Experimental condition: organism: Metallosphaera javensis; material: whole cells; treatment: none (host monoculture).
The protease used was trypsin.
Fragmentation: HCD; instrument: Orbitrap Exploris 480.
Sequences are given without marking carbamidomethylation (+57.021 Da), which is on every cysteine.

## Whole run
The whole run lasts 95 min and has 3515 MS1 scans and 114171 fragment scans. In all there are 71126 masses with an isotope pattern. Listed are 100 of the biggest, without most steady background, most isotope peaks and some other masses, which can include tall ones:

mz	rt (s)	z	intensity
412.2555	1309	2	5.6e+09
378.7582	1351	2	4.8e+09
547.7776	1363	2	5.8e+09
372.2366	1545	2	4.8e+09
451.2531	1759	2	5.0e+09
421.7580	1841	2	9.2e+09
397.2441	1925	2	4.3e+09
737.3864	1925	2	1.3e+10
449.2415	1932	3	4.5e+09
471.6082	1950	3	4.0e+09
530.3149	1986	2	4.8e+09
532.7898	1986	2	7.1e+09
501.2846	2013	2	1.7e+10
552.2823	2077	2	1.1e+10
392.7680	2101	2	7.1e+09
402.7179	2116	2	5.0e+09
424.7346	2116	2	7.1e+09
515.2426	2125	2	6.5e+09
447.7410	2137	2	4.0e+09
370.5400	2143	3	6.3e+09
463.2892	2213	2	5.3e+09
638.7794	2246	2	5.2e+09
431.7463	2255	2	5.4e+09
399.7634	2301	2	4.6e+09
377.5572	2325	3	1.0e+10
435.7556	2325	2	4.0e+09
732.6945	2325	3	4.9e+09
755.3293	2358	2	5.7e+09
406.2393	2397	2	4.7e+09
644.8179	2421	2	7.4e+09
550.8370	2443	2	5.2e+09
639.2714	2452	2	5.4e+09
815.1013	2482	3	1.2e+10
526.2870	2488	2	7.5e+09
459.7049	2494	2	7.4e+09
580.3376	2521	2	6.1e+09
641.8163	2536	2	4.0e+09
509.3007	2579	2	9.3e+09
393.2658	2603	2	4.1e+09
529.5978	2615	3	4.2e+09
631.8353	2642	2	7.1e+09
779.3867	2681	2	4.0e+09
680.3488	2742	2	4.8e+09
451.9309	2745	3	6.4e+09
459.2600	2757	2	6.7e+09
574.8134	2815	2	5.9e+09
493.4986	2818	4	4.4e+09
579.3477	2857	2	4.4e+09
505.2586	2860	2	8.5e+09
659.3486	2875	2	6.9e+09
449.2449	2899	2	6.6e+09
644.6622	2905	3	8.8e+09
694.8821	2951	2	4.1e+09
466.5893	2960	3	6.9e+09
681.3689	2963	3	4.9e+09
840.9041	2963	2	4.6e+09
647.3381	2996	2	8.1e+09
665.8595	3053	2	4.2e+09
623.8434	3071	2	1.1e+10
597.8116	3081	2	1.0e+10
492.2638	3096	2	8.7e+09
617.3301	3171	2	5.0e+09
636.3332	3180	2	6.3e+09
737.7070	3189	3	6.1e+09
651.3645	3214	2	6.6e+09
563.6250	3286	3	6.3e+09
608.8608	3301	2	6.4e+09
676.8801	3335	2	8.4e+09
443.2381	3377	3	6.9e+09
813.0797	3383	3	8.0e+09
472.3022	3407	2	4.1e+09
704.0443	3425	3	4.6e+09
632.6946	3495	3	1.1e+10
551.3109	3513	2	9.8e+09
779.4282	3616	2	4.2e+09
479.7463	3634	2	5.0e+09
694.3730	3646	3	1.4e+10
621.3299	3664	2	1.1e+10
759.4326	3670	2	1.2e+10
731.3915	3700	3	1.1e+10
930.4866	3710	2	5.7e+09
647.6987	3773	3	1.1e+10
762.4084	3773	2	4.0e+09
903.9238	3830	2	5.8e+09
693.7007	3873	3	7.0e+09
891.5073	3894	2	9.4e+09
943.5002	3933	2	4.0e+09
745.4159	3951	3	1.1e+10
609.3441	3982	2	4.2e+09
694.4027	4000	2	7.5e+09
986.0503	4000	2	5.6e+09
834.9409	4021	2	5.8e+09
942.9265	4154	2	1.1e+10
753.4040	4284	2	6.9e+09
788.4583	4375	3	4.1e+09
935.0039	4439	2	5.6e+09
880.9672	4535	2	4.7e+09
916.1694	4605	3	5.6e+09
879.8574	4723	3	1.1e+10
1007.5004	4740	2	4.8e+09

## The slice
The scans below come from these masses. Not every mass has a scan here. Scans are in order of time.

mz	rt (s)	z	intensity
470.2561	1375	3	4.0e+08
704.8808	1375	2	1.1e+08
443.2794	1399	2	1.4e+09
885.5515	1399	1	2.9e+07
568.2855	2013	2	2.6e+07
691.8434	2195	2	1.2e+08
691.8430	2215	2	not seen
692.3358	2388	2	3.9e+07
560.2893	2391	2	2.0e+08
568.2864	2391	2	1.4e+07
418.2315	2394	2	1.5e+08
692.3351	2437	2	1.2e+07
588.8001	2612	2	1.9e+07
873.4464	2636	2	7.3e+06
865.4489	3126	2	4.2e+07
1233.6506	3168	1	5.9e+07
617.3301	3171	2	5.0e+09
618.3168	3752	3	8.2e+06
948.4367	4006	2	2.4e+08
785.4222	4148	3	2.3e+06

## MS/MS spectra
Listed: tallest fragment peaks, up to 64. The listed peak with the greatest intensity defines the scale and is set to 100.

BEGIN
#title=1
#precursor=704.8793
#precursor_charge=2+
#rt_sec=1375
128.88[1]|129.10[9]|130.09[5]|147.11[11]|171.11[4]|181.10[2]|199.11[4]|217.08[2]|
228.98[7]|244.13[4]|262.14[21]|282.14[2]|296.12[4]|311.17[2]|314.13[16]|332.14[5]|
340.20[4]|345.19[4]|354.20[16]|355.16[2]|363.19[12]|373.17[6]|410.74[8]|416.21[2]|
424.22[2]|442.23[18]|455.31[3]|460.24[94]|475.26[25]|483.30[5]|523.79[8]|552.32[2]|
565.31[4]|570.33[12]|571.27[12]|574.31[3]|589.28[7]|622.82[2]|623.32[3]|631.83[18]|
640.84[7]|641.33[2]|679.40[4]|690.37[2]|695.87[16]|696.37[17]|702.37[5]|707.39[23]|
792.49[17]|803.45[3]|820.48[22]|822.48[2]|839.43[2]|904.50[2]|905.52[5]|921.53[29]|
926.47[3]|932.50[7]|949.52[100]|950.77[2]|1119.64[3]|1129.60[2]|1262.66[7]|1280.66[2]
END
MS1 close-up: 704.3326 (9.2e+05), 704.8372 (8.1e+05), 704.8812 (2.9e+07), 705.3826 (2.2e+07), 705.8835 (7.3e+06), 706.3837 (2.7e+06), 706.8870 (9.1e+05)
Interpretation: RVNISHLEPTDK - confident, 99%
Fragment ions:
| m/z | ion |
|---|---|
| 949.52 | b8+ |
| 460.24 | y4+ |
| 921.53 | a8+ |
| 475.26 | b8++ |
| 707.39 | b6+ |
| 820.48 | b7+ |
| 262.14 | y2+ |
| 631.83 | b11++ |
| 442.23 | y4-H2O+ |
| 696.37 | prec-NH3++ |
| 792.49 | a7+ |
| 314.13 | int PTD |
| 354.20 | b6++ |
| 695.87 | prec-H2O++ |
| 570.33 | b5+ |
| 571.27 | y5-H2O+ |
| 363.19 | y3+ |
| 147.11 | y1+ |
| 129.10 | y1-H2O+ |
| 410.74 | b7++ |
| 523.79 | b9++ |
| 1262.66 | b11+ |
| 589.28 | y5+ |
| 932.50 | b8-NH3+ |
| 130.09 | y1-NH3+ |
| 702.37 | y6+ |
| 483.30 | b4+ |
| 565.31 | b10-H2O++ |
| 296.12 | int PTD-H2O |
| 171.11 | int PT-CO |
| 199.11 | int PT |
| 679.40 | a6+ |
| 244.13 | y2-H2O+ |
| 455.31 | a4+ |
| 803.45 | b7-NH3+ |
| 574.31 | b10++ |
| 1129.60 | b10-H2O+ |
| 690.37 | b6-NH3+ |
| 217.08 | int TD |
| 622.82 | b11-H2O++ |
| 839.43 | y7+ |
| 181.10 | int PT-H2O |

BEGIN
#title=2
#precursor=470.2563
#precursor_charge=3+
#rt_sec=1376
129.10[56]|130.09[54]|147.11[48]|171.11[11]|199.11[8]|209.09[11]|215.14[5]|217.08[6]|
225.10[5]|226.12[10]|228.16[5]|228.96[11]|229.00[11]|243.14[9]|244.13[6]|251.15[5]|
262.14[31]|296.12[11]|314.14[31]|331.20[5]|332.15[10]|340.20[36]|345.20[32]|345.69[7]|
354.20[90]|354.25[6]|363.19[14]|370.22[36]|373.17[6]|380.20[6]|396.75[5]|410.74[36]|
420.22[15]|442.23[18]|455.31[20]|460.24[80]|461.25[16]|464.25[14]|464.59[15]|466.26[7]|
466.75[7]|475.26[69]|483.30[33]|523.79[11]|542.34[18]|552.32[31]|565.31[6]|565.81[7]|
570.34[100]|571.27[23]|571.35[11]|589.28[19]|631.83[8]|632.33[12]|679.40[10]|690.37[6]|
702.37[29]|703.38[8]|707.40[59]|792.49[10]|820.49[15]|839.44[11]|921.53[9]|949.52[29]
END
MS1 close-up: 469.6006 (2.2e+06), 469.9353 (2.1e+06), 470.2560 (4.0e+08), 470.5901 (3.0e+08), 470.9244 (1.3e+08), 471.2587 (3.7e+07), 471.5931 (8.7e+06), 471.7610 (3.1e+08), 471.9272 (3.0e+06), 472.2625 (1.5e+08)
Same neutral mass as scan 1, in a different charge state and at about the same time. Shared peaks include that scan's b9++, b11++, y1+, y2+, y3+, y4+, y5+ and y6+.
Interpretation: RVNISHLEPTDK - confident, 99%
Fragment ions:
| m/z | ion |
|---|---|
| 570.34 | b5+ |
| 354.20 | b6++ |
| 460.24 | y4+ |
| 475.26 | b8++ |
| 707.40 | b6+ |
| 129.10 | y1-H2O+ |
| 130.09 | y1-NH3+ |
| 147.11 | y1+ |
| 370.22 | b3+ |
| 410.74 | b7++ |
| 483.30 | b4+ |
| 345.20 | b6-H2O++ |
| 262.14 | y2+ |
| 314.14 | int PTD |
| 552.32 | b5-H2O+ |
| 702.37 | y6+ |
| 949.52 | b8+ |
| 571.27 | y5-H2O+ |
| 455.31 | a4+ |
| 589.28 | y5+ |
| 542.34 | a5+ |
| 442.23 | y4-H2O+ |
| 420.22 | y7++ |
| 464.59 | prec-NH3+++ |
| 820.49 | b7+ |
| 464.25 | prec-H2O+++ |
| 363.19 | y3+ |
| 632.33 | b11++ iso1 |
| 171.11 | int PT-CO |
| 296.12 | int PTD-H2O |
| 523.79 | b9++ |
| 792.49 | a7+ |
| 679.40 | a6+ |
| 921.53 | a8+ |
| 243.14 | int LE |
| 199.11 | int PT |
| 631.83 | b11++ |
| 565.81 | b10-H2O++ iso1 |
| 466.26 | b8-H2O++ |
| 466.75 | b8-NH3++ |
| 565.31 | b10-H2O++ |
| 244.13 | y2-H2O+ |
| 217.08 | int TD |
| 690.37 | b6-NH3+ |
| 380.20 | int HLE |
| 251.15 | int HL |
| 215.14 | int LE-CO |

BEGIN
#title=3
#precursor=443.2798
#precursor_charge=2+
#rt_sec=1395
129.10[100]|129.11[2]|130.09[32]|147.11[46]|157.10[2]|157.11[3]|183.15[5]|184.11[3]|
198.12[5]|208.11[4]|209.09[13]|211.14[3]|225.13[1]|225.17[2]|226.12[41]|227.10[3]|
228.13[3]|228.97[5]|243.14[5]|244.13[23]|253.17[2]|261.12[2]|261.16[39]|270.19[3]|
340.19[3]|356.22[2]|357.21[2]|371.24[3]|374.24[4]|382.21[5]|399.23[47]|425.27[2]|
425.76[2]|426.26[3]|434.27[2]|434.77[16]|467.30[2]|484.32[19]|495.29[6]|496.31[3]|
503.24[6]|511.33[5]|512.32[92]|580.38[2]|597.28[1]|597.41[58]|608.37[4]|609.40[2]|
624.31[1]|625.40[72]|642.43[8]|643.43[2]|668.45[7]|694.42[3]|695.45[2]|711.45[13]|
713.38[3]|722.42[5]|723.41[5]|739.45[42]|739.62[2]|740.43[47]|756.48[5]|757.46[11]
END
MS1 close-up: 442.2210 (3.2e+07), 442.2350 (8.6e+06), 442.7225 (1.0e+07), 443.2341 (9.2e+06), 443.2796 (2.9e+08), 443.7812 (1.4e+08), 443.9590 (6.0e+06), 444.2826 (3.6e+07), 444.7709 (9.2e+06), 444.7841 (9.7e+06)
Interpretation: RLEILNK - confident, 99%
Fragment ions:
| m/z | ion |
|---|---|
| 129.10 | y1-H2O+ |
| 512.32 | b4+ |
| 625.40 | b5+ |
| 597.41 | a5+ |
| 399.23 | b3+ |
| 147.11 | y1+ |
| 739.45 | b6+ |
| 261.16 | y2+ |
| 130.09 | y1-NH3+ |
| 244.13 | y2-NH3+ |
| 484.32 | a4+ |
| 434.77 | prec-NH3++ |
| 711.45 | a6+ |
| 495.29 | b4-NH3+ |
| 382.21 | b3-NH3+ |
| 243.14 | y2-H2O+ |
| 722.42 | b6-NH3+ |
| 374.24 | y3+ |
| 608.37 | b5-NH3+ |
| 228.13 | int LN |
| 371.24 | a3+ |
| 270.19 | b2+ |
| 357.21 | y3-NH3+ |
| 129.11 | a1+ |
| 434.27 | prec-H2O++ |
| 253.17 | b2-NH3+ |
| 356.22 | y6-H2O++ |

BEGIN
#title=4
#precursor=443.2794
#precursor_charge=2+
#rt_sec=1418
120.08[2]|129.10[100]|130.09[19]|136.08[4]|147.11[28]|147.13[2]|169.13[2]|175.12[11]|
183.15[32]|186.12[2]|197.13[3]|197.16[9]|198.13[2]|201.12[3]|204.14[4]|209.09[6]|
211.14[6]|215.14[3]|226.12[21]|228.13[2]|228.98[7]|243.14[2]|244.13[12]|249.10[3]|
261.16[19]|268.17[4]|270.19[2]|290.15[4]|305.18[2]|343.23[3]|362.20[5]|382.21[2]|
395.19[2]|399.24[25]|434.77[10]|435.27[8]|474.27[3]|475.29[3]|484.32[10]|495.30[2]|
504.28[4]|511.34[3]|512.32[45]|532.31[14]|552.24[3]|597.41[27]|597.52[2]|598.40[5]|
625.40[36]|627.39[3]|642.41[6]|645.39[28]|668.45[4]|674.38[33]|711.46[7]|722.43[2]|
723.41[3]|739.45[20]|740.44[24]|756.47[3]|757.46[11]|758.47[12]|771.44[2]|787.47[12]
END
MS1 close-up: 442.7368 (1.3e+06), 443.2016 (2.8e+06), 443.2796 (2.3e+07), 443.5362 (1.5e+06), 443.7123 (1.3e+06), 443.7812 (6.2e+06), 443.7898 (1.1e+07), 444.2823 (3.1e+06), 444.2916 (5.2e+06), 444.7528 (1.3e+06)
The same precursor as scan 3 and at about the same time. Recurring here: that scan's b2+, b3+, b4+, b5+, b6+, y1+ and y2+.
Interpretation: RLEILNK - fairly confident, 95%
Fragment ions:
| m/z | ion |
|---|---|
| 129.10 | y1-H2O+ |
| 512.32 | b4+ |
| 625.40 | b5+ |
| 147.11 | y1+ |
| 597.41 | a5+ |
| 399.24 | b3+ |
| 739.45 | b6+ |
| 261.16 | y2+ |
| 130.09 | y1-NH3+ |
| 244.13 | y2-NH3+ |
| 484.32 | a4+ |
| 434.77 | prec-NH3++ |
| 495.30 | b4-NH3+ |
| 382.21 | b3-NH3+ |
| 270.19 | b2+ |

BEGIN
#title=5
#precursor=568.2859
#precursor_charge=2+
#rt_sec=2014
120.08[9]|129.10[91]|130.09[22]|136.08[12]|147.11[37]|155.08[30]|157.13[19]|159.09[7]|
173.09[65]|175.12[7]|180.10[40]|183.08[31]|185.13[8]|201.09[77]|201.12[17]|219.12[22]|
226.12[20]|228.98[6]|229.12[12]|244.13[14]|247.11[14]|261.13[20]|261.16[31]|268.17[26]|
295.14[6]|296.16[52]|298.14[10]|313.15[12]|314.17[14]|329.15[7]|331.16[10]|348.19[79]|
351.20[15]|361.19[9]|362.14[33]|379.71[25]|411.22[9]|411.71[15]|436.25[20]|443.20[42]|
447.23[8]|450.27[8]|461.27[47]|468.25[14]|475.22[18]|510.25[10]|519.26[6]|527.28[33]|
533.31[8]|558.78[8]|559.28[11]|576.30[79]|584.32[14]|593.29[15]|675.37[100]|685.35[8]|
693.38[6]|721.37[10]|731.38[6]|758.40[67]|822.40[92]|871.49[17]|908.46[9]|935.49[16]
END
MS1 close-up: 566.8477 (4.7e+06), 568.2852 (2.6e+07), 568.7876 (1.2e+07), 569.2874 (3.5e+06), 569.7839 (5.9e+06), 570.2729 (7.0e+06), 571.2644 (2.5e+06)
Interpretation: EAIM(ox)VDISNK - confident, 99%
Fragment ions:
| m/z | ion |
|---|---|
| 675.37 | y6+ |
| 822.40 | y7+ |
| 129.10 | y1-H2O+ |
| 576.30 | y5+ |
| 348.19 | y3+ |
| 201.09 | b2+ |
| 758.40 | y7-CH4SO+ |
| 173.09 | a2+ |
| 296.16 | b3-H2O+ |
| 461.27 | y4+ |
| 443.20 | b4-H2O+ |
| 147.11 | y1+ |
| 362.14 | int M(ox)VD |
| 261.16 | y2+ |
| 183.08 | b2-H2O+ |
| 379.71 | y7-CH4SO++ |
| 130.09 | y1-NH3+ |
| 219.12 | int M(ox)V-CO |
| 261.13 | int IM(ox) |
| 436.25 | y8-CH4SO++ |
| 157.13 | int AI-CO |
| 475.22 | int IM(ox)VD |
| 201.12 | int IS |
| 871.49 | y8-CH4SO+ |
| 935.49 | y8+ |
| 411.71 | y7++ |
| 314.17 | b3+ |
| 244.13 | y2-NH3+ |
| 468.25 | y8++ |
| 247.11 | int M(ox)V |
| 229.12 | int DI |
| 559.28 | prec-H2O++ |
| 331.16 | y3-NH3+ |
| 185.13 | int AI |

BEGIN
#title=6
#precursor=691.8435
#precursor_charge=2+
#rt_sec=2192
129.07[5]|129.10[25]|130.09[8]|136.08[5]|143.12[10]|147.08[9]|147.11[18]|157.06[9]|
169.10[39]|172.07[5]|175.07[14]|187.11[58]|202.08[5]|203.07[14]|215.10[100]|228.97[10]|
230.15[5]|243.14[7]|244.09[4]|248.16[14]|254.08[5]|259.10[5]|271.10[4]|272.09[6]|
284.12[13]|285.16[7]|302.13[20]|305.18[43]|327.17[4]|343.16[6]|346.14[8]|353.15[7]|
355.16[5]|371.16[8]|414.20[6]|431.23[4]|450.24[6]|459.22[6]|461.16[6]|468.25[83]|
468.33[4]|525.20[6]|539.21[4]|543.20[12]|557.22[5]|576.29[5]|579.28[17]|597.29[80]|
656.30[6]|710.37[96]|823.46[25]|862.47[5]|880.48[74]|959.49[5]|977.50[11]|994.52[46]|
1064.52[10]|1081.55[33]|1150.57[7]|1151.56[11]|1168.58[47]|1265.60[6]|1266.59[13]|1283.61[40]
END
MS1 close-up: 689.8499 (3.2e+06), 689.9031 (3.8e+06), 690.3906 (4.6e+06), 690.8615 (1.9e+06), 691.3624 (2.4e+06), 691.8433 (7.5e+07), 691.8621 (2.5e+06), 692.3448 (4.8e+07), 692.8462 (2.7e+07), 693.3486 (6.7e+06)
Interpretation: VDSSNGLIEYGTK - confident, 99%
Fragment ions:
| m/z | ion |
|---|---|
| 215.10 | b2+ |
| 710.37 | y6+ |
| 468.25 | y4+ |
| 597.29 | y5+ |
| 880.48 | y8+ |
| 187.11 | a2+ |
| 1168.58 | y11+ |
| 994.52 | y9+ |
| 305.18 | y3+ |
| 1283.61 | y12+ |
| 1081.55 | y10+ |
| 823.46 | y7+ |
| 129.10 | y1-H2O+ |
| 302.13 | b3+ |
| 147.11 | y1+ |
| 579.28 | y5-H2O+ |
| 248.16 | y2+ |
| 175.07 | int SS |
| 203.07 | int DS |
| 1266.59 | y12-NH3+ |
| 284.12 | b3-H2O+ |
| 543.20 | b6-NH3+ |
| 1151.56 | y11-NH3+ |
| 977.50 | y9-NH3+ |
| 1064.52 | y10-NH3+ |
| 157.06 | int SS-H2O |
| 147.08 | int SS-CO |
| 130.09 | y1-NH3+ |
| 346.14 | int SSNG |
| 371.16 | b4-H2O+ |
| 285.16 | int NGL |
| 243.14 | int IE |
| 1150.57 | y11-H2O+ |
| 1265.60 | y12-H2O+ |
| 450.24 | y4-H2O+ |
| 259.10 | int SNG |
| 172.07 | int NG |
| 230.15 | y2-H2O+ |
| 136.08 | Y immonium |
| 202.08 | int SN |
| 862.47 | y8-H2O+ |

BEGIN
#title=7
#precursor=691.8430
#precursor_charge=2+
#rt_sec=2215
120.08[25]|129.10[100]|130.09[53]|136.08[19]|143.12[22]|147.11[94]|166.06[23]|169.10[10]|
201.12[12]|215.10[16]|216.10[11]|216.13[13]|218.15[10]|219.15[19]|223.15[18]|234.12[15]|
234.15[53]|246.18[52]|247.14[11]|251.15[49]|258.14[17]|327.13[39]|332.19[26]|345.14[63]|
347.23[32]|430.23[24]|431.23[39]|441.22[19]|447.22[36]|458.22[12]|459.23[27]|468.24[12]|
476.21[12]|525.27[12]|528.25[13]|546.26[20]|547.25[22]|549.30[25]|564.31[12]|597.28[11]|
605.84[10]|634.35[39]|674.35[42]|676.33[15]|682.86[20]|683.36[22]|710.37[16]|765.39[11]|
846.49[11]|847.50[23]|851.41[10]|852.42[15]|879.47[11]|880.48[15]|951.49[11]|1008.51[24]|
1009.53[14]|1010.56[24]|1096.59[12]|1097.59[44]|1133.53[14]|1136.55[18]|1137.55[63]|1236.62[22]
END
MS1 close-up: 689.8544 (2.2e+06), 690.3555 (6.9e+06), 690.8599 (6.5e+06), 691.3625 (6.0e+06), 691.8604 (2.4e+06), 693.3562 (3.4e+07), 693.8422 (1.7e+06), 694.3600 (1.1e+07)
The same precursor as scan 6 and at about the same time. Shared peaks include that scan's b2+, y1+, y4+, y5+, y6+ and y8+.
Interpretation: VDSSNGLIEYGTK - fairly confident, 90%
Fragment ions:
| m/z | ion |
|---|---|
| 129.10 | y1-H2O+ |
| 147.11 | y1+ |
| 130.09 | y1-NH3+ |
| 136.08 | Y immonium |
| 710.37 | y6+ |
| 215.10 | b2+ |
| 880.48 | y8+ |
| 468.24 | y4+ |
| 597.28 | y5+ |

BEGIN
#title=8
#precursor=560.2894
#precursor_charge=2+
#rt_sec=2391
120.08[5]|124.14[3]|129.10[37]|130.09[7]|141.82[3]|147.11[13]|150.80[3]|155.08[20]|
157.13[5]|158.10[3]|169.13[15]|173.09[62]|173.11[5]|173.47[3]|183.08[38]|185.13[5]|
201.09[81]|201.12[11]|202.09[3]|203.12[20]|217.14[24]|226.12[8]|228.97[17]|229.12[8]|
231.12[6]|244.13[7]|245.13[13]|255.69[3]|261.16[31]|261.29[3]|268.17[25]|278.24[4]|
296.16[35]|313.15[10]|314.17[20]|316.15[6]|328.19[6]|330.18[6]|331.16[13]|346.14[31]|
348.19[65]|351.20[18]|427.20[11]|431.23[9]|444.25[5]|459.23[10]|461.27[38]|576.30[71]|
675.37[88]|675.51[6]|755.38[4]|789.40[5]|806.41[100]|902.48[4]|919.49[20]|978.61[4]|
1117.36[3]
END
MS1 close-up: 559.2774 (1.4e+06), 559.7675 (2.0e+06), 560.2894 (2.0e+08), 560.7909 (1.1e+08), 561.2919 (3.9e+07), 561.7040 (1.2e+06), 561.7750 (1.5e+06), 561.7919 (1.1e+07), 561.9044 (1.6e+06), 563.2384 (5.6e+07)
Compared with scan 5, the neutral mass is about 15.99 Da lighter. Shared peaks include scan 5's b2+, b3+, y1+, y2+, y3+, y4+, y5+ and y6+. Shifted by that mass: scan 5's y7+ to 806.41, y8+ to 919.49.
Interpretation: EAIMVDISNK - confident, 99%
Fragment ions:
| m/z | ion |
|---|---|
| 806.41 | y7+ |
| 675.37 | y6+ |
| 201.09 | b2+ |
| 576.30 | y5+ |
| 348.19 | y3+ |
| 173.09 | a2+ |
| 461.27 | y4+ |
| 183.08 | b2-H2O+ |
| 129.10 | y1-H2O+ |
| 296.16 | b3-H2O+ |
| 261.16 | y2+ |
| 346.14 | int MVD |
| 217.14 | int IM-CO |
| 203.12 | int MV-CO |
| 919.49 | y8+ |
| 314.17 | b3+ |
| 245.13 | int IM |
| 147.11 | y1+ |
| 331.16 | y3-NH3+ |
| 201.12 | int IS |
| 427.20 | b4-H2O+ |
| 459.23 | int IMVD |
| 229.12 | int DI |
| 244.13 | y2-NH3+ |
| 130.09 | y1-NH3+ |
| 316.15 | int DIS |
| 330.18 | y3-H2O+ |
| 231.12 | int MV |
| 328.19 | int VDI |
| 157.13 | int AI-CO |
| 185.13 | int AI |
| 444.25 | y4-NH3+ |

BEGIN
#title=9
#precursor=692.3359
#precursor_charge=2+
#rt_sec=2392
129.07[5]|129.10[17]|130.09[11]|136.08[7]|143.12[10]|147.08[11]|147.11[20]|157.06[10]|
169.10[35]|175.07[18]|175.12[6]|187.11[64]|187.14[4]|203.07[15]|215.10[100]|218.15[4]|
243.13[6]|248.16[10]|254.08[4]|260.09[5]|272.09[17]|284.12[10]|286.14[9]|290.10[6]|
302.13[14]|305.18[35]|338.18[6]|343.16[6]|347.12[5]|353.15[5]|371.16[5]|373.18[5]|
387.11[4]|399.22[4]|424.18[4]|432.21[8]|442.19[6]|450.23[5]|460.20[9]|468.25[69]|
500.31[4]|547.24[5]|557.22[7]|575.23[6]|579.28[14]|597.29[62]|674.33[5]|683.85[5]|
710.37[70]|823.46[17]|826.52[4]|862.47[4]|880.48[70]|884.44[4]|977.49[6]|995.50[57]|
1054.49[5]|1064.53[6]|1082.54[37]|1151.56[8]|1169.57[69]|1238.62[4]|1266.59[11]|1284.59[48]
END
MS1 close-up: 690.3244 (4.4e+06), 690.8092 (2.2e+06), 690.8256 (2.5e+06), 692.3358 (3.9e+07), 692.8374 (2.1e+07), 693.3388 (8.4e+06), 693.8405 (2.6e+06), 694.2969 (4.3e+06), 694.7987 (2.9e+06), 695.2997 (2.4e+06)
Compared with scan 6, the neutral mass is about 0.98 Da heavier. The peaks in common include that scan's y1+, y2+, y3+, y4+, y5+, y6+, y7+ and y8+. Moved by the same mass: scan 6's y9+ to 995.50, y10+ to 1082.54, y11+ to 1169.57, y12+ to 1284.59.
Interpretation: VDSSN(deam)GLIEYGTK - confident, 99%
Fragment ions:
| m/z | ion |
|---|---|
| 215.10 | b2+ |
| 880.48 | y8+ |
| 710.37 | y6+ |
| 1169.57 | y11+ |
| 468.25 | y4+ |
| 187.11 | a2+ |
| 597.29 | y5+ |
| 995.50 | y9+ |
| 1284.59 | y12+ |
| 1082.54 | y10+ |
| 305.18 | y3+ |
| 147.11 | y1+ |
| 175.07 | int SS |
| 823.46 | y7+ |
| 129.10 | y1-H2O+ |
| 272.09 | int DSS-H2O |
| 203.07 | int DS |
| 579.28 | y5-H2O+ |
| 302.13 | b3+ |
| 1266.59 | y12-H2O+ |
| 130.09 | y1-NH3+ |
| 147.08 | int SS-CO |
| 284.12 | b3-H2O+ |
| 157.06 | int SS-H2O |
| 248.16 | y2+ |
| 286.14 | int N(deam)GL |
| 1151.56 | y11-H2O+ |
| 136.08 | Y immonium |
| 1064.53 | y10-H2O+ |
| 290.10 | int DSS |
| 243.13 | int IE |
| 977.49 | y9-H2O+ |
| 371.16 | b4-H2O+ |
| 260.09 | int SN(deam)G |
| 347.12 | int SSN(deam)G |
| 450.23 | y4-H2O+ |
| 862.47 | y8-H2O+ |
| 399.22 | int N(deam)GLI |

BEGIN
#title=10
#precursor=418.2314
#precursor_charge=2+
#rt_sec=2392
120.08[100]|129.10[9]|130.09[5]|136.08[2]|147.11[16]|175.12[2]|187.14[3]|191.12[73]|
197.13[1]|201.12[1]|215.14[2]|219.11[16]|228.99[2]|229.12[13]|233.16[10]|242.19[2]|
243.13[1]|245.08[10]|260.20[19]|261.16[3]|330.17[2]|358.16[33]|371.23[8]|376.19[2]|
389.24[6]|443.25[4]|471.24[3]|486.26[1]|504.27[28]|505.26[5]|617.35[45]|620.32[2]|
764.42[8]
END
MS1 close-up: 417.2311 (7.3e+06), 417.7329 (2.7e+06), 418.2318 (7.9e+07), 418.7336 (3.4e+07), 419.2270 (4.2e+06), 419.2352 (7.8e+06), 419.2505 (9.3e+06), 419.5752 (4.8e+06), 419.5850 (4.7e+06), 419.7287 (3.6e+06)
Interpretation: AFIDEIK - confident, 99%
Fragment ions:
| m/z | ion |
|---|---|
| 120.08 | F immonium |
| 191.12 | a2+ |
| 617.35 | y5+ |
| 358.16 | int IDE |
| 504.27 | y4+ |
| 260.20 | y2+ |
| 147.11 | y1+ |
| 219.11 | b2+ |
| 229.12 | int ID |
| 245.08 | int DE |
| 233.16 | int FI-CO |
| 129.10 | y1-H2O+ |
| 371.23 | y3-H2O+ |
| 764.42 | y6+ |
| 389.24 | y3+ |
| 130.09 | y1-NH3+ |
| 471.24 | int IDEI |
| 261.16 | int FI |
| 215.14 | int EI-CO |
| 376.19 | int FID |
| 242.19 | y2-H2O+ |
| 243.13 | int EI |
| 201.12 | int ID-CO |
| 486.26 | y4-H2O+ |

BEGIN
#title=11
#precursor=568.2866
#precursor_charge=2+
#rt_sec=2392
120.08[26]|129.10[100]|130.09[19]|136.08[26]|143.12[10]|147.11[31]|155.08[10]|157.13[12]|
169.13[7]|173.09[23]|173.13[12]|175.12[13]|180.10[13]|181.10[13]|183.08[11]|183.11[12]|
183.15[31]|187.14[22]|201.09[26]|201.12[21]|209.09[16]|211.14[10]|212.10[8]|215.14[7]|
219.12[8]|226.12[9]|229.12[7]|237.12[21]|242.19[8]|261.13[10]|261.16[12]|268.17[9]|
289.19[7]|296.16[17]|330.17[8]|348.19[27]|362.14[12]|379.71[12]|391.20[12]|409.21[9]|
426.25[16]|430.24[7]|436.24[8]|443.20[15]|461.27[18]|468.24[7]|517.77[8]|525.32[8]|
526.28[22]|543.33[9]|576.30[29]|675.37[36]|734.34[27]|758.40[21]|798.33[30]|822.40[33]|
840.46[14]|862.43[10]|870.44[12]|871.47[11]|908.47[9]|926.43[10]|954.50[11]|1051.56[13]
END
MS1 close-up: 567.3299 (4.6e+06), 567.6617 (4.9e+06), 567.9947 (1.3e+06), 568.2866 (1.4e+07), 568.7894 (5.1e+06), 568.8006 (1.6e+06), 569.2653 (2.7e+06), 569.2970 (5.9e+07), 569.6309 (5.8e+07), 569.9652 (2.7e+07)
Same precursor as scan 5, but 6 min later. The peaks in common include that scan's y1+, y2+, y3+, y4+, y5+, y6+, y7+ and y8++.
Interpretation: EAIM(ox)VDISNK - confident, 99%
Fragment ions:
| m/z | ion |
|---|---|
| 129.10 | y1-H2O+ |
| 675.37 | y6+ |
| 822.40 | y7+ |
| 147.11 | y1+ |
| 576.30 | y5+ |
| 348.19 | y3+ |
| 201.09 | b2+ |
| 173.09 | a2+ |
| 758.40 | y7-CH4SO+ |
| 130.09 | y1-NH3+ |
| 461.27 | y4+ |
| 296.16 | b3-H2O+ |
| 443.20 | b4-H2O+ |
| 261.16 | y2+ |
| 362.14 | int M(ox)VD |
| 183.08 | b2-H2O+ |
| 468.24 | y8++ |

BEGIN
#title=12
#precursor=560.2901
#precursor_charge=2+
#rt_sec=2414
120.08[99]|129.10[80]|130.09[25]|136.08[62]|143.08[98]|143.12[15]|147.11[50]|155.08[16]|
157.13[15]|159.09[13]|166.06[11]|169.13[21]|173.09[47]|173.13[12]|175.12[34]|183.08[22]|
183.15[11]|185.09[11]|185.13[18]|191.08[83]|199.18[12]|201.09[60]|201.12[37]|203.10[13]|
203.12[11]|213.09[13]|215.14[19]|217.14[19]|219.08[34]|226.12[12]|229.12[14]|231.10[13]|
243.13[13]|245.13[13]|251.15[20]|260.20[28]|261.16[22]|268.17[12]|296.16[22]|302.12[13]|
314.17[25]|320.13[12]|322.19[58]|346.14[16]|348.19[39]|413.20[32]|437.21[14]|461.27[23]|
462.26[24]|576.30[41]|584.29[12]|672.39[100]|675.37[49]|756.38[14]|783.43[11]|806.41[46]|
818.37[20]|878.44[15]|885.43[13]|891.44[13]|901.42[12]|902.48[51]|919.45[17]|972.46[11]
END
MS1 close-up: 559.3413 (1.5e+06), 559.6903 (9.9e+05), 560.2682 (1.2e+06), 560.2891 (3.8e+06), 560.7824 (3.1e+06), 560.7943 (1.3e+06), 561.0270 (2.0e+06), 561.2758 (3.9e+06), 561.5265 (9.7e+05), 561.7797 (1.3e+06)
Same precursor as scan 8 and at about the same time. Shared peaks include scan 8's b3+, y1+, y2+, y3+, y4+, y5+, y6+ and y7+.
Interpretation: EAIMVDISNK - confident, 99%
Fragment ions:
| m/z | ion |
|---|---|
| 129.10 | y1-H2O+ |
| 201.09 | b2+ |
| 147.11 | y1+ |
| 675.37 | y6+ |
| 173.09 | a2+ |
| 806.41 | y7+ |
| 576.30 | y5+ |
| 348.19 | y3+ |
| 314.17 | b3+ |
| 130.09 | y1-NH3+ |
| 461.27 | y4+ |
| 296.16 | b3-H2O+ |
| 183.08 | b2-H2O+ |
| 261.16 | y2+ |
| 346.14 | int MVD |

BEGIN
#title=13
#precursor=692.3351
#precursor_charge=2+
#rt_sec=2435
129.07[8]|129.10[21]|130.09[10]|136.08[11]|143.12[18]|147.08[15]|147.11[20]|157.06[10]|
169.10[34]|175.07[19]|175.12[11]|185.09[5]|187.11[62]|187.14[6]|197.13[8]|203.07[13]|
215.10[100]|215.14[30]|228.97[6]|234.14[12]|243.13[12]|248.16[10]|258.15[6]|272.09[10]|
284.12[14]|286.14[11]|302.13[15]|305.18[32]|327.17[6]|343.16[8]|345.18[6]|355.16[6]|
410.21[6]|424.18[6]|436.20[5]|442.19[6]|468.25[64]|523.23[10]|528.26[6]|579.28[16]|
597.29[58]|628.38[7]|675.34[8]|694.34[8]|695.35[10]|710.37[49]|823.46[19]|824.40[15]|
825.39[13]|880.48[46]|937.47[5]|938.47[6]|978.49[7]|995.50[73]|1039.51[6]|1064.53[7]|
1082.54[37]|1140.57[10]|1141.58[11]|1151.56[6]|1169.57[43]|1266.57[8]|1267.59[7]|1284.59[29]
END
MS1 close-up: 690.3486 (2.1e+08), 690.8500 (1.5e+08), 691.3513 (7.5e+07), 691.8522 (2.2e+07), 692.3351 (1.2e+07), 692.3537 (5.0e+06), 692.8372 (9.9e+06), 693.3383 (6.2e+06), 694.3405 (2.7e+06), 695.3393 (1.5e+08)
Same precursor as scan 9. Shared peaks include that scan's y5+, y6+, y7+, y8+, y9+, y10+, y11+ and y12+.
Interpretation: VDSSN(deam)GLIEYGTK - confident, 99%
Fragment ions:
| m/z | ion |
|---|---|
| 215.10 | b2+ |
| 995.50 | y9+ |
| 468.25 | y4+ |
| 187.11 | a2+ |
| 597.29 | y5+ |
| 710.37 | y6+ |
| 880.48 | y8+ |
| 1169.57 | y11+ |
| 1082.54 | y10+ |
| 305.18 | y3+ |
| 215.14 | int IE-CO |
| 1284.59 | y12+ |
| 129.10 | y1-H2O+ |
| 147.11 | y1+ |
| 175.07 | int SS |
| 823.46 | y7+ |
| 579.28 | y5-H2O+ |
| 302.13 | b3+ |
| 147.08 | int SS-CO |
| 284.12 | b3-H2O+ |
| 203.07 | int DS |
| 243.13 | int IE |
| 286.14 | int N(deam)GL |
| 136.08 | Y immonium |
| 248.16 | y2+ |
| 130.09 | y1-NH3+ |
| 157.06 | int SS-H2O |
| 1266.57 | y12-H2O+ |
| 1064.53 | y10-H2O+ |
| 1151.56 | y11-H2O+ |

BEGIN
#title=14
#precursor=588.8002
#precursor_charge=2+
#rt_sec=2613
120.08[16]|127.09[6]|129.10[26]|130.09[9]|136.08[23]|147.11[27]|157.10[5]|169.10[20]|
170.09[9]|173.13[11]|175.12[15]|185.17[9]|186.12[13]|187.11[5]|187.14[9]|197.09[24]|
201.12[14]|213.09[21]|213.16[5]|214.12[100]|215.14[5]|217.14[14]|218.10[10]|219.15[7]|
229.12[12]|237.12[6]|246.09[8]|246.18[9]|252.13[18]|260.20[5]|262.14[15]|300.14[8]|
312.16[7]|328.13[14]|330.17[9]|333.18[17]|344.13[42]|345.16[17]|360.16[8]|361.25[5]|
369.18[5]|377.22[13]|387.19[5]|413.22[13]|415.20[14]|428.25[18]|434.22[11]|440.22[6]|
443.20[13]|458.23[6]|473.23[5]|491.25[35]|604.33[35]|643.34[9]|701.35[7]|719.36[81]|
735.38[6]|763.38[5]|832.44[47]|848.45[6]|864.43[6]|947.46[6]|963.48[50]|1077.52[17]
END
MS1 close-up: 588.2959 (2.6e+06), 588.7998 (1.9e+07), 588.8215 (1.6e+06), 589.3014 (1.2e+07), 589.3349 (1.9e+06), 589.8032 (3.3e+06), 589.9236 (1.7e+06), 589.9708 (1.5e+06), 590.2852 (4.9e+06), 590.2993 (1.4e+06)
Interpretation: VNMIDLGTADK - confident, 99%
Fragment ions:
| m/z | ion |
|---|---|
| 214.12 | b2+ |
| 719.36 | y7+ |
| 963.48 | y9+ |
| 832.44 | y8+ |
| 604.33 | y6+ |
| 491.25 | y5+ |
| 147.11 | y1+ |
| 129.10 | y1-H2O+ |
| 197.09 | b2-NH3+ |
| 345.16 | b3+ |
| 1077.52 | y10+ |
| 333.18 | y3+ |
| 262.14 | y2+ |
| 328.13 | b3-NH3+ |
| 201.12 | int ID-CO |
| 186.12 | a2+ |
| 229.12 | int ID |
| 434.22 | y4+ |
| 218.10 | int NM-CO |
| 130.09 | y1-NH3+ |
| 246.09 | int NM |
| 360.16 | int MID |
| 701.35 | y7-H2O+ |
| 237.12 | y5-H2O++ |
| 387.19 | int DLGT |

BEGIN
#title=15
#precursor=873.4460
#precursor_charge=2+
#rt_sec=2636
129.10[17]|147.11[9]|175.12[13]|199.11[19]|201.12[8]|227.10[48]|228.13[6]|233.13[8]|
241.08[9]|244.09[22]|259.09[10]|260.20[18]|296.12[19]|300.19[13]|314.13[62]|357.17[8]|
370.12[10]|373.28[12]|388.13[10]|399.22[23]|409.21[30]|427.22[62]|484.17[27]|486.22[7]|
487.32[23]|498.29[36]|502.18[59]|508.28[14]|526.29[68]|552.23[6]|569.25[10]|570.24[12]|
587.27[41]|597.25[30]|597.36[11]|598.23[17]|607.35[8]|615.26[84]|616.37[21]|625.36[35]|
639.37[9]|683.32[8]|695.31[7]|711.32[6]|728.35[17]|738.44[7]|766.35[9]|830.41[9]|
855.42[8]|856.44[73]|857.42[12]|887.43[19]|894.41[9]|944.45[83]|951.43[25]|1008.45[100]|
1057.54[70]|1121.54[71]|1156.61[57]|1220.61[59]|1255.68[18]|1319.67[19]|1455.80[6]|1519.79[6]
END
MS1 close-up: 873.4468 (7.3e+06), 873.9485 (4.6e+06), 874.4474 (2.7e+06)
Interpretation: PESLVVLGGGAAGM(ox)SAASR - confident, 99%
Fragment ions:
| m/z | ion |
|---|---|
| 1008.45 | y12+ |
| 944.45 | y12-CH4SO+ |
| 1121.54 | y13+ |
| 1057.54 | y13-CH4SO+ |
| 526.29 | b5+ |
| 427.22 | b4+ |
| 314.13 | b3+ |
| 1220.61 | y14+ |
| 1156.61 | y14-CH4SO+ |
| 227.10 | b2+ |
| 498.29 | a5+ |
| 625.36 | b6+ |
| 409.21 | b4-H2O+ |
| 951.43 | y11+ |
| 887.43 | y11-CH4SO+ |
| 199.11 | a2+ |
| 296.12 | b3-H2O+ |
| 1319.67 | y15+ |
| 1255.68 | y15-CH4SO+ |
| 508.28 | b5-H2O+ |
| 175.12 | y1+ |
| 300.19 | int SLV |
| 597.36 | a6+ |
| 830.41 | y10-CH4SO+ |
| 894.41 | y10+ |
| 766.35 | y8+ |
| 607.35 | b6-H2O+ |
| 201.12 | int SL |
| 695.31 | y7+ |
| 738.44 | b7+ |
| 228.13 | int LGG |
| 1519.79 | y17+ |
| 1455.80 | y17-CH4SO+ |

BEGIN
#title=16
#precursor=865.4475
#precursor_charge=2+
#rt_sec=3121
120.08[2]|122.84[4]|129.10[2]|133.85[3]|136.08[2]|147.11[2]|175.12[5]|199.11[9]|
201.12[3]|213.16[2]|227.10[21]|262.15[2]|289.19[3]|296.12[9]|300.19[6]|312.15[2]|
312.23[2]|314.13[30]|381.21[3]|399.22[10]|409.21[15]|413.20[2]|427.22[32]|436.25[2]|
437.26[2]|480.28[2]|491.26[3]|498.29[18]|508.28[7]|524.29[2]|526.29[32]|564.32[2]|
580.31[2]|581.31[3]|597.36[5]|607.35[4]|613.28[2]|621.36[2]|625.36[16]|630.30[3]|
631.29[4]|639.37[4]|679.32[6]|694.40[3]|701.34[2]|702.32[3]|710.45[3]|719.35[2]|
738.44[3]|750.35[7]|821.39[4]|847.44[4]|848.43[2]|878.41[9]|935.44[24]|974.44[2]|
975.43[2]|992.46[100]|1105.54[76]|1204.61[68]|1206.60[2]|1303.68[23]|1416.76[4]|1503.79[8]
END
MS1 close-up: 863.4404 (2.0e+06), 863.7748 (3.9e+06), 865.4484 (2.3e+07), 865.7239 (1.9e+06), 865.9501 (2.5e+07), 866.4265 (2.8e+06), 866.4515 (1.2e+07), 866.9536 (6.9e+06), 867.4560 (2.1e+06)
Compared with scan 15, the neutral mass is about 16.00 Da lighter. Shared peaks include that scan's b2+, b3+, b4+, b5+, b6+, b7+ and y1+. Shifted by that mass: that scan's y7+ to 679.32, y8+ to 750.35, y10+ to 878.41, y11+ to 935.44, y12+ to 992.46.
Interpretation: PESLVVLGGGAAGMSAASR - confident, 99%
Fragment ions:
| m/z | ion |
|---|---|
| 992.46 | y12+ |
| 1105.54 | y13+ |
| 1204.61 | y14+ |
| 526.29 | b5+ |
| 427.22 | b4+ |
| 314.13 | b3+ |
| 935.44 | y11+ |
| 1303.68 | y15+ |
| 227.10 | b2+ |
| 498.29 | a5+ |
| 625.36 | b6+ |
| 409.21 | b4-H2O+ |
| 878.41 | y10+ |
| 296.12 | b3-H2O+ |
| 199.11 | a2+ |
| 1503.79 | y17+ |
| 508.28 | b5-H2O+ |
| 750.35 | y8+ |
| 679.32 | y7+ |
| 300.19 | int SLV |
| 597.36 | a6+ |
| 175.12 | y1+ |
| 821.39 | y9+ |
| 1416.76 | y16+ |
| 607.35 | b6-H2O+ |
| 201.12 | int SL |
| 491.26 | y5+ |
| 738.44 | b7+ |
| 710.45 | a7+ |
| 975.43 | y12-NH3+ |
| 213.16 | int LV |
| 974.44 | y12-H2O+ |
| 312.23 | int LVV |
| 262.15 | y2+ |

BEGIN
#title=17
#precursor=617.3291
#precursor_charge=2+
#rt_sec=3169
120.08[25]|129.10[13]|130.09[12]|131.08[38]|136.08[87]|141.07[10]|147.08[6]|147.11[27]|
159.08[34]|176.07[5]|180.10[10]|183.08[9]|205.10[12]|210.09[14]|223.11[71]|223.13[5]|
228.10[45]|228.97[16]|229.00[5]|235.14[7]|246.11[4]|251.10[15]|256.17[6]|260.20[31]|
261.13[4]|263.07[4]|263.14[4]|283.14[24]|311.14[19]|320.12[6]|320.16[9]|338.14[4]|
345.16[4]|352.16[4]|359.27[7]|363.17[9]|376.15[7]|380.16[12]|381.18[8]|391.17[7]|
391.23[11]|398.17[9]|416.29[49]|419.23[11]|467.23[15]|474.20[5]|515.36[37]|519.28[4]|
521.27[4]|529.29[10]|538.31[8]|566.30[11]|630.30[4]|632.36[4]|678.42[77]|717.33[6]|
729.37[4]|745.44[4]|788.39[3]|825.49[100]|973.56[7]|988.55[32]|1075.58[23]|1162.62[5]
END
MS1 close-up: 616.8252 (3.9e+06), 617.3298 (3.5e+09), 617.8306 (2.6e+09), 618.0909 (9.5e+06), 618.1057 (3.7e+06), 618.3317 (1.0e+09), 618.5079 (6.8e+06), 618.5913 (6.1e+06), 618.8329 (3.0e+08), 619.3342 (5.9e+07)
Interpretation: ASSYFYVGVIK - confident, 99%
Fragment ions:
| m/z | ion |
|---|---|
| 825.49 | y7+ |
| 136.08 | Y immonium |
| 678.42 | y6+ |
| 223.11 | int SY-CO |
| 416.29 | y4+ |
| 228.10 | b3-H2O+ |
| 131.08 | a2+ |
| 515.36 | y5+ |
| 159.08 | b2+ |
| 988.55 | y8+ |
| 260.20 | y2+ |
| 147.11 | y1+ |
| 120.08 | F immonium |
| 283.14 | int YF-CO |
| 1075.58 | y9+ |
| 311.14 | int YF |
| 251.10 | int SY |
| 467.23 | int FYVG |
| 129.10 | y1-H2O+ |
| 380.16 | int SYF-H2O |
| 130.09 | y1-NH3+ |
| 419.23 | int YVGV |
| 141.07 | b2-H2O+ |
| 529.29 | y9-H2O++ |
| 398.17 | int SYF |
| 320.16 | int YVG |
| 391.17 | b4-H2O+ |
| 359.27 | y3+ |
| 235.14 | int YV-CO |
| 320.12 | int SSY-H2O |
| 256.17 | int VGV |
| 474.20 | int YFY |
| 1162.62 | y10+ |
| 246.11 | b3+ |
| 263.14 | int YV |
| 338.14 | int SSY |
Probably mixed in: IM(ox)DIIIDAVSK [z=2] - b2+ 261.13, b3+ 376.15, y5+ 519.28, y6+ 632.36, y7+ 745.44, y9+ 973.56

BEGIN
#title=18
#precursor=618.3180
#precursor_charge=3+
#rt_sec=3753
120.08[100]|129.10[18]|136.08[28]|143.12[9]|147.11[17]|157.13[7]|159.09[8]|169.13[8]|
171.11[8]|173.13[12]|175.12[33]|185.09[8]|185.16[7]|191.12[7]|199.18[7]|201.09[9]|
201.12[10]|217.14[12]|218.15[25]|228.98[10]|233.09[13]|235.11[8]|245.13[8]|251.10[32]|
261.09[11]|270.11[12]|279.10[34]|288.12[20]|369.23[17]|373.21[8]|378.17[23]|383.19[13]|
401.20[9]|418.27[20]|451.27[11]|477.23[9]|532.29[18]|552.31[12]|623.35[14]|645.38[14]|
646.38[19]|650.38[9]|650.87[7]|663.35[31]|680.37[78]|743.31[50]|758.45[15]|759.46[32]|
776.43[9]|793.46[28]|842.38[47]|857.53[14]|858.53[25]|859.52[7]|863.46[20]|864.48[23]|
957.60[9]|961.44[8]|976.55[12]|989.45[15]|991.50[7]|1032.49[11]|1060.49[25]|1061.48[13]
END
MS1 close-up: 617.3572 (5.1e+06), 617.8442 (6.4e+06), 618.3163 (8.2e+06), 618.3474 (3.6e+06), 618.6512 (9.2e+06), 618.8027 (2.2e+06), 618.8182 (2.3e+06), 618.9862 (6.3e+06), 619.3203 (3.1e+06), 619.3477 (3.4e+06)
Interpretation: GARPDMDVFALGATIYR - confident, 99%
Fragment ions:
| m/z | ion |
|---|---|
| 120.08 | F immonium |
| 680.37 | y6+ |
| 743.31 | b7+ |
| 842.38 | b8+ |
| 175.12 | y1+ |
| 663.35 | y6-NH3+ |
| 136.08 | Y immonium |
| 793.46 | y7+ |
| 1060.49 | b10+ |
| 989.45 | b9+ |
| 623.35 | y5+ |
| 552.31 | y4+ |
| 1032.49 | a10+ |
| 451.27 | y3+ |
| 143.12 | int LG-CO |
| 776.43 | y7-NH3+ |
| 171.11 | int LG |

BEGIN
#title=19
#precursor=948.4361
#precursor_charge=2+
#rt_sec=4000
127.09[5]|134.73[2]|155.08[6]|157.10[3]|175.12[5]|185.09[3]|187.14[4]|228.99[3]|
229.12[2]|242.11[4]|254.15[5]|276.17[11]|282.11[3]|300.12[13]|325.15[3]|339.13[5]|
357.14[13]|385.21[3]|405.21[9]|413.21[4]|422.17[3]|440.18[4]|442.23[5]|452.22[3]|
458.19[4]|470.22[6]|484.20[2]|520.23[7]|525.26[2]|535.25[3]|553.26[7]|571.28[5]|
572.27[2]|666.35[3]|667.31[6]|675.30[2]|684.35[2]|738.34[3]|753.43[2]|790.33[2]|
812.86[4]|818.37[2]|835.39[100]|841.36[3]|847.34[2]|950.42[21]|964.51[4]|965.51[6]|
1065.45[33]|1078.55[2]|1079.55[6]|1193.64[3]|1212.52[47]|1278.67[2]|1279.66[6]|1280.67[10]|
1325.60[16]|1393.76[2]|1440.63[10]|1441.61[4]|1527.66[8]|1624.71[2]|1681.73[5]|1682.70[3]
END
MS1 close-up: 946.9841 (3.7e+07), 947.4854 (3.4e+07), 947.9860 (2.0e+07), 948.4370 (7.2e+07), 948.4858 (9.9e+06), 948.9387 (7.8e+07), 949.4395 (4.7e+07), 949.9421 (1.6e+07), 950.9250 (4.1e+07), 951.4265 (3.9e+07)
Interpretation: LTGPSDLFDDPAFDETR - confident, 99%
Fragment ions:
| m/z | ion |
|---|---|
| 835.39 | y7+ |
| 1212.52 | y10+ |
| 1065.45 | y9+ |
| 950.42 | y8+ |
| 1325.60 | y11+ |
| 300.12 | int PSD |
| 357.14 | int GPSD |
| 276.17 | y2+ |
| 1440.63 | y12+ |
| 405.21 | y3+ |
| 1527.66 | y13+ |
| 520.23 | y4+ |
| 553.26 | b6-H2O+ |
| 155.08 | int GP |
| 667.31 | y5+ |
| 254.15 | b3-H2O+ |
| 175.12 | y1+ |
| 571.28 | b6+ |
| 1681.73 | y15+ |
| 127.09 | int GP-CO |
| 812.86 | y14++ |
| 187.14 | a2+ |
| 413.21 | int PSDL |
| 242.11 | int GPS |
| 841.36 | y15++ |
| 666.35 | b7-H2O+ |
| 738.34 | y6+ |
| 185.09 | int PS |
| 157.10 | int PS-CO |
| 282.11 | int PSD-H2O |
| 675.30 | int PSDLFD |
| 818.37 | y7-NH3+ |
| 1624.71 | y14+ |
| 229.12 | int DL |

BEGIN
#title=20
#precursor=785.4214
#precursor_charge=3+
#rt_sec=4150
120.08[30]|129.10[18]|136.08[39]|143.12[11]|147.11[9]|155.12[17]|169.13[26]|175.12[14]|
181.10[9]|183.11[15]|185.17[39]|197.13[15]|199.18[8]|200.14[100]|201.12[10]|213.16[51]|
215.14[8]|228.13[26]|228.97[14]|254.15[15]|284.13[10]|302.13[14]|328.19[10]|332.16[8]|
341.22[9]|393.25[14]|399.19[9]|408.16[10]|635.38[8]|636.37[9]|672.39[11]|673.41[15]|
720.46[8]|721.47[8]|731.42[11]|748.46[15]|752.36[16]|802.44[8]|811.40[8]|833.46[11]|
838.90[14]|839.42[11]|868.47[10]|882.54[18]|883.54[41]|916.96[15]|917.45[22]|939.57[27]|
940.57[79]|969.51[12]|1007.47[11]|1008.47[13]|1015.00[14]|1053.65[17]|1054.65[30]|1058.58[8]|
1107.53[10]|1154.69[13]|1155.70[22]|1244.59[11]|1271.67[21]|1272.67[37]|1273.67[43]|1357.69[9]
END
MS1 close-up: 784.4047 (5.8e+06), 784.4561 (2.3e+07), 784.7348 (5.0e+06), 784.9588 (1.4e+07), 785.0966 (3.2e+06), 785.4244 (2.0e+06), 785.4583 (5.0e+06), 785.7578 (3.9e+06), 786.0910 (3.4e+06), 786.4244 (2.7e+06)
Interpretation: VLIPVGVSMDGGFLTHSEQIVR - fairly confident, 90%
Fragment ions:
| m/z | ion |
|---|---|
| 213.16 | b2+ |
| 1273.67 | b13+ iso1 |
| 185.17 | a2+ |
| 1272.67 | b13+ |
| 120.08 | F immonium |
| 917.45 | y17++ iso1 |
| 916.96 | y17++ |
| 254.15 | int PVG |
| 838.90 | y15++ |
| 175.12 | y1+ |
| 1015.00 | y19++ |
| 969.51 | y8+ |
| 731.42 | y6+ |
| 868.47 | y7+ |
| 341.22 | int QIV |

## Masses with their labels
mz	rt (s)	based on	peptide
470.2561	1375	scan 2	RVNISHLEPTDK
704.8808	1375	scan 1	RVNISHLEPTDK
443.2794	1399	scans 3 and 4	RLEILNK
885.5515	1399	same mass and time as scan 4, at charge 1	RLEILNK
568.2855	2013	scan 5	EAIM(ox)VDISNK
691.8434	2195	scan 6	VDSSNGLIEYGTK
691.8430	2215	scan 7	VDSSNGLIEYGTK
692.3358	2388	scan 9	VDSSN(deam)GLIEYGTK
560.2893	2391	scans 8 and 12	EAIMVDISNK
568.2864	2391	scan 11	EAIM(ox)VDISNK
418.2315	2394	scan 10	AFIDEIK
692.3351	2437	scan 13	VDSSN(deam)GLIEYGTK
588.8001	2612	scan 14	VNMIDLGTADK
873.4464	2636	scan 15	PESLVVLGGGAAGM(ox)SAASR
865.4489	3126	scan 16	PESLVVLGGGAAGMSAASR
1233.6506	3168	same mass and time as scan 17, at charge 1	ASSYFYVGVIK
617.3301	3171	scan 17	ASSYFYVGVIK
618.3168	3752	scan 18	GARPDMDVFALGATIYR
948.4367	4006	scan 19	LTGPSDLFDDPAFDETR
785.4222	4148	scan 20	VLIPVGVSMDGGFLTHSEQIVR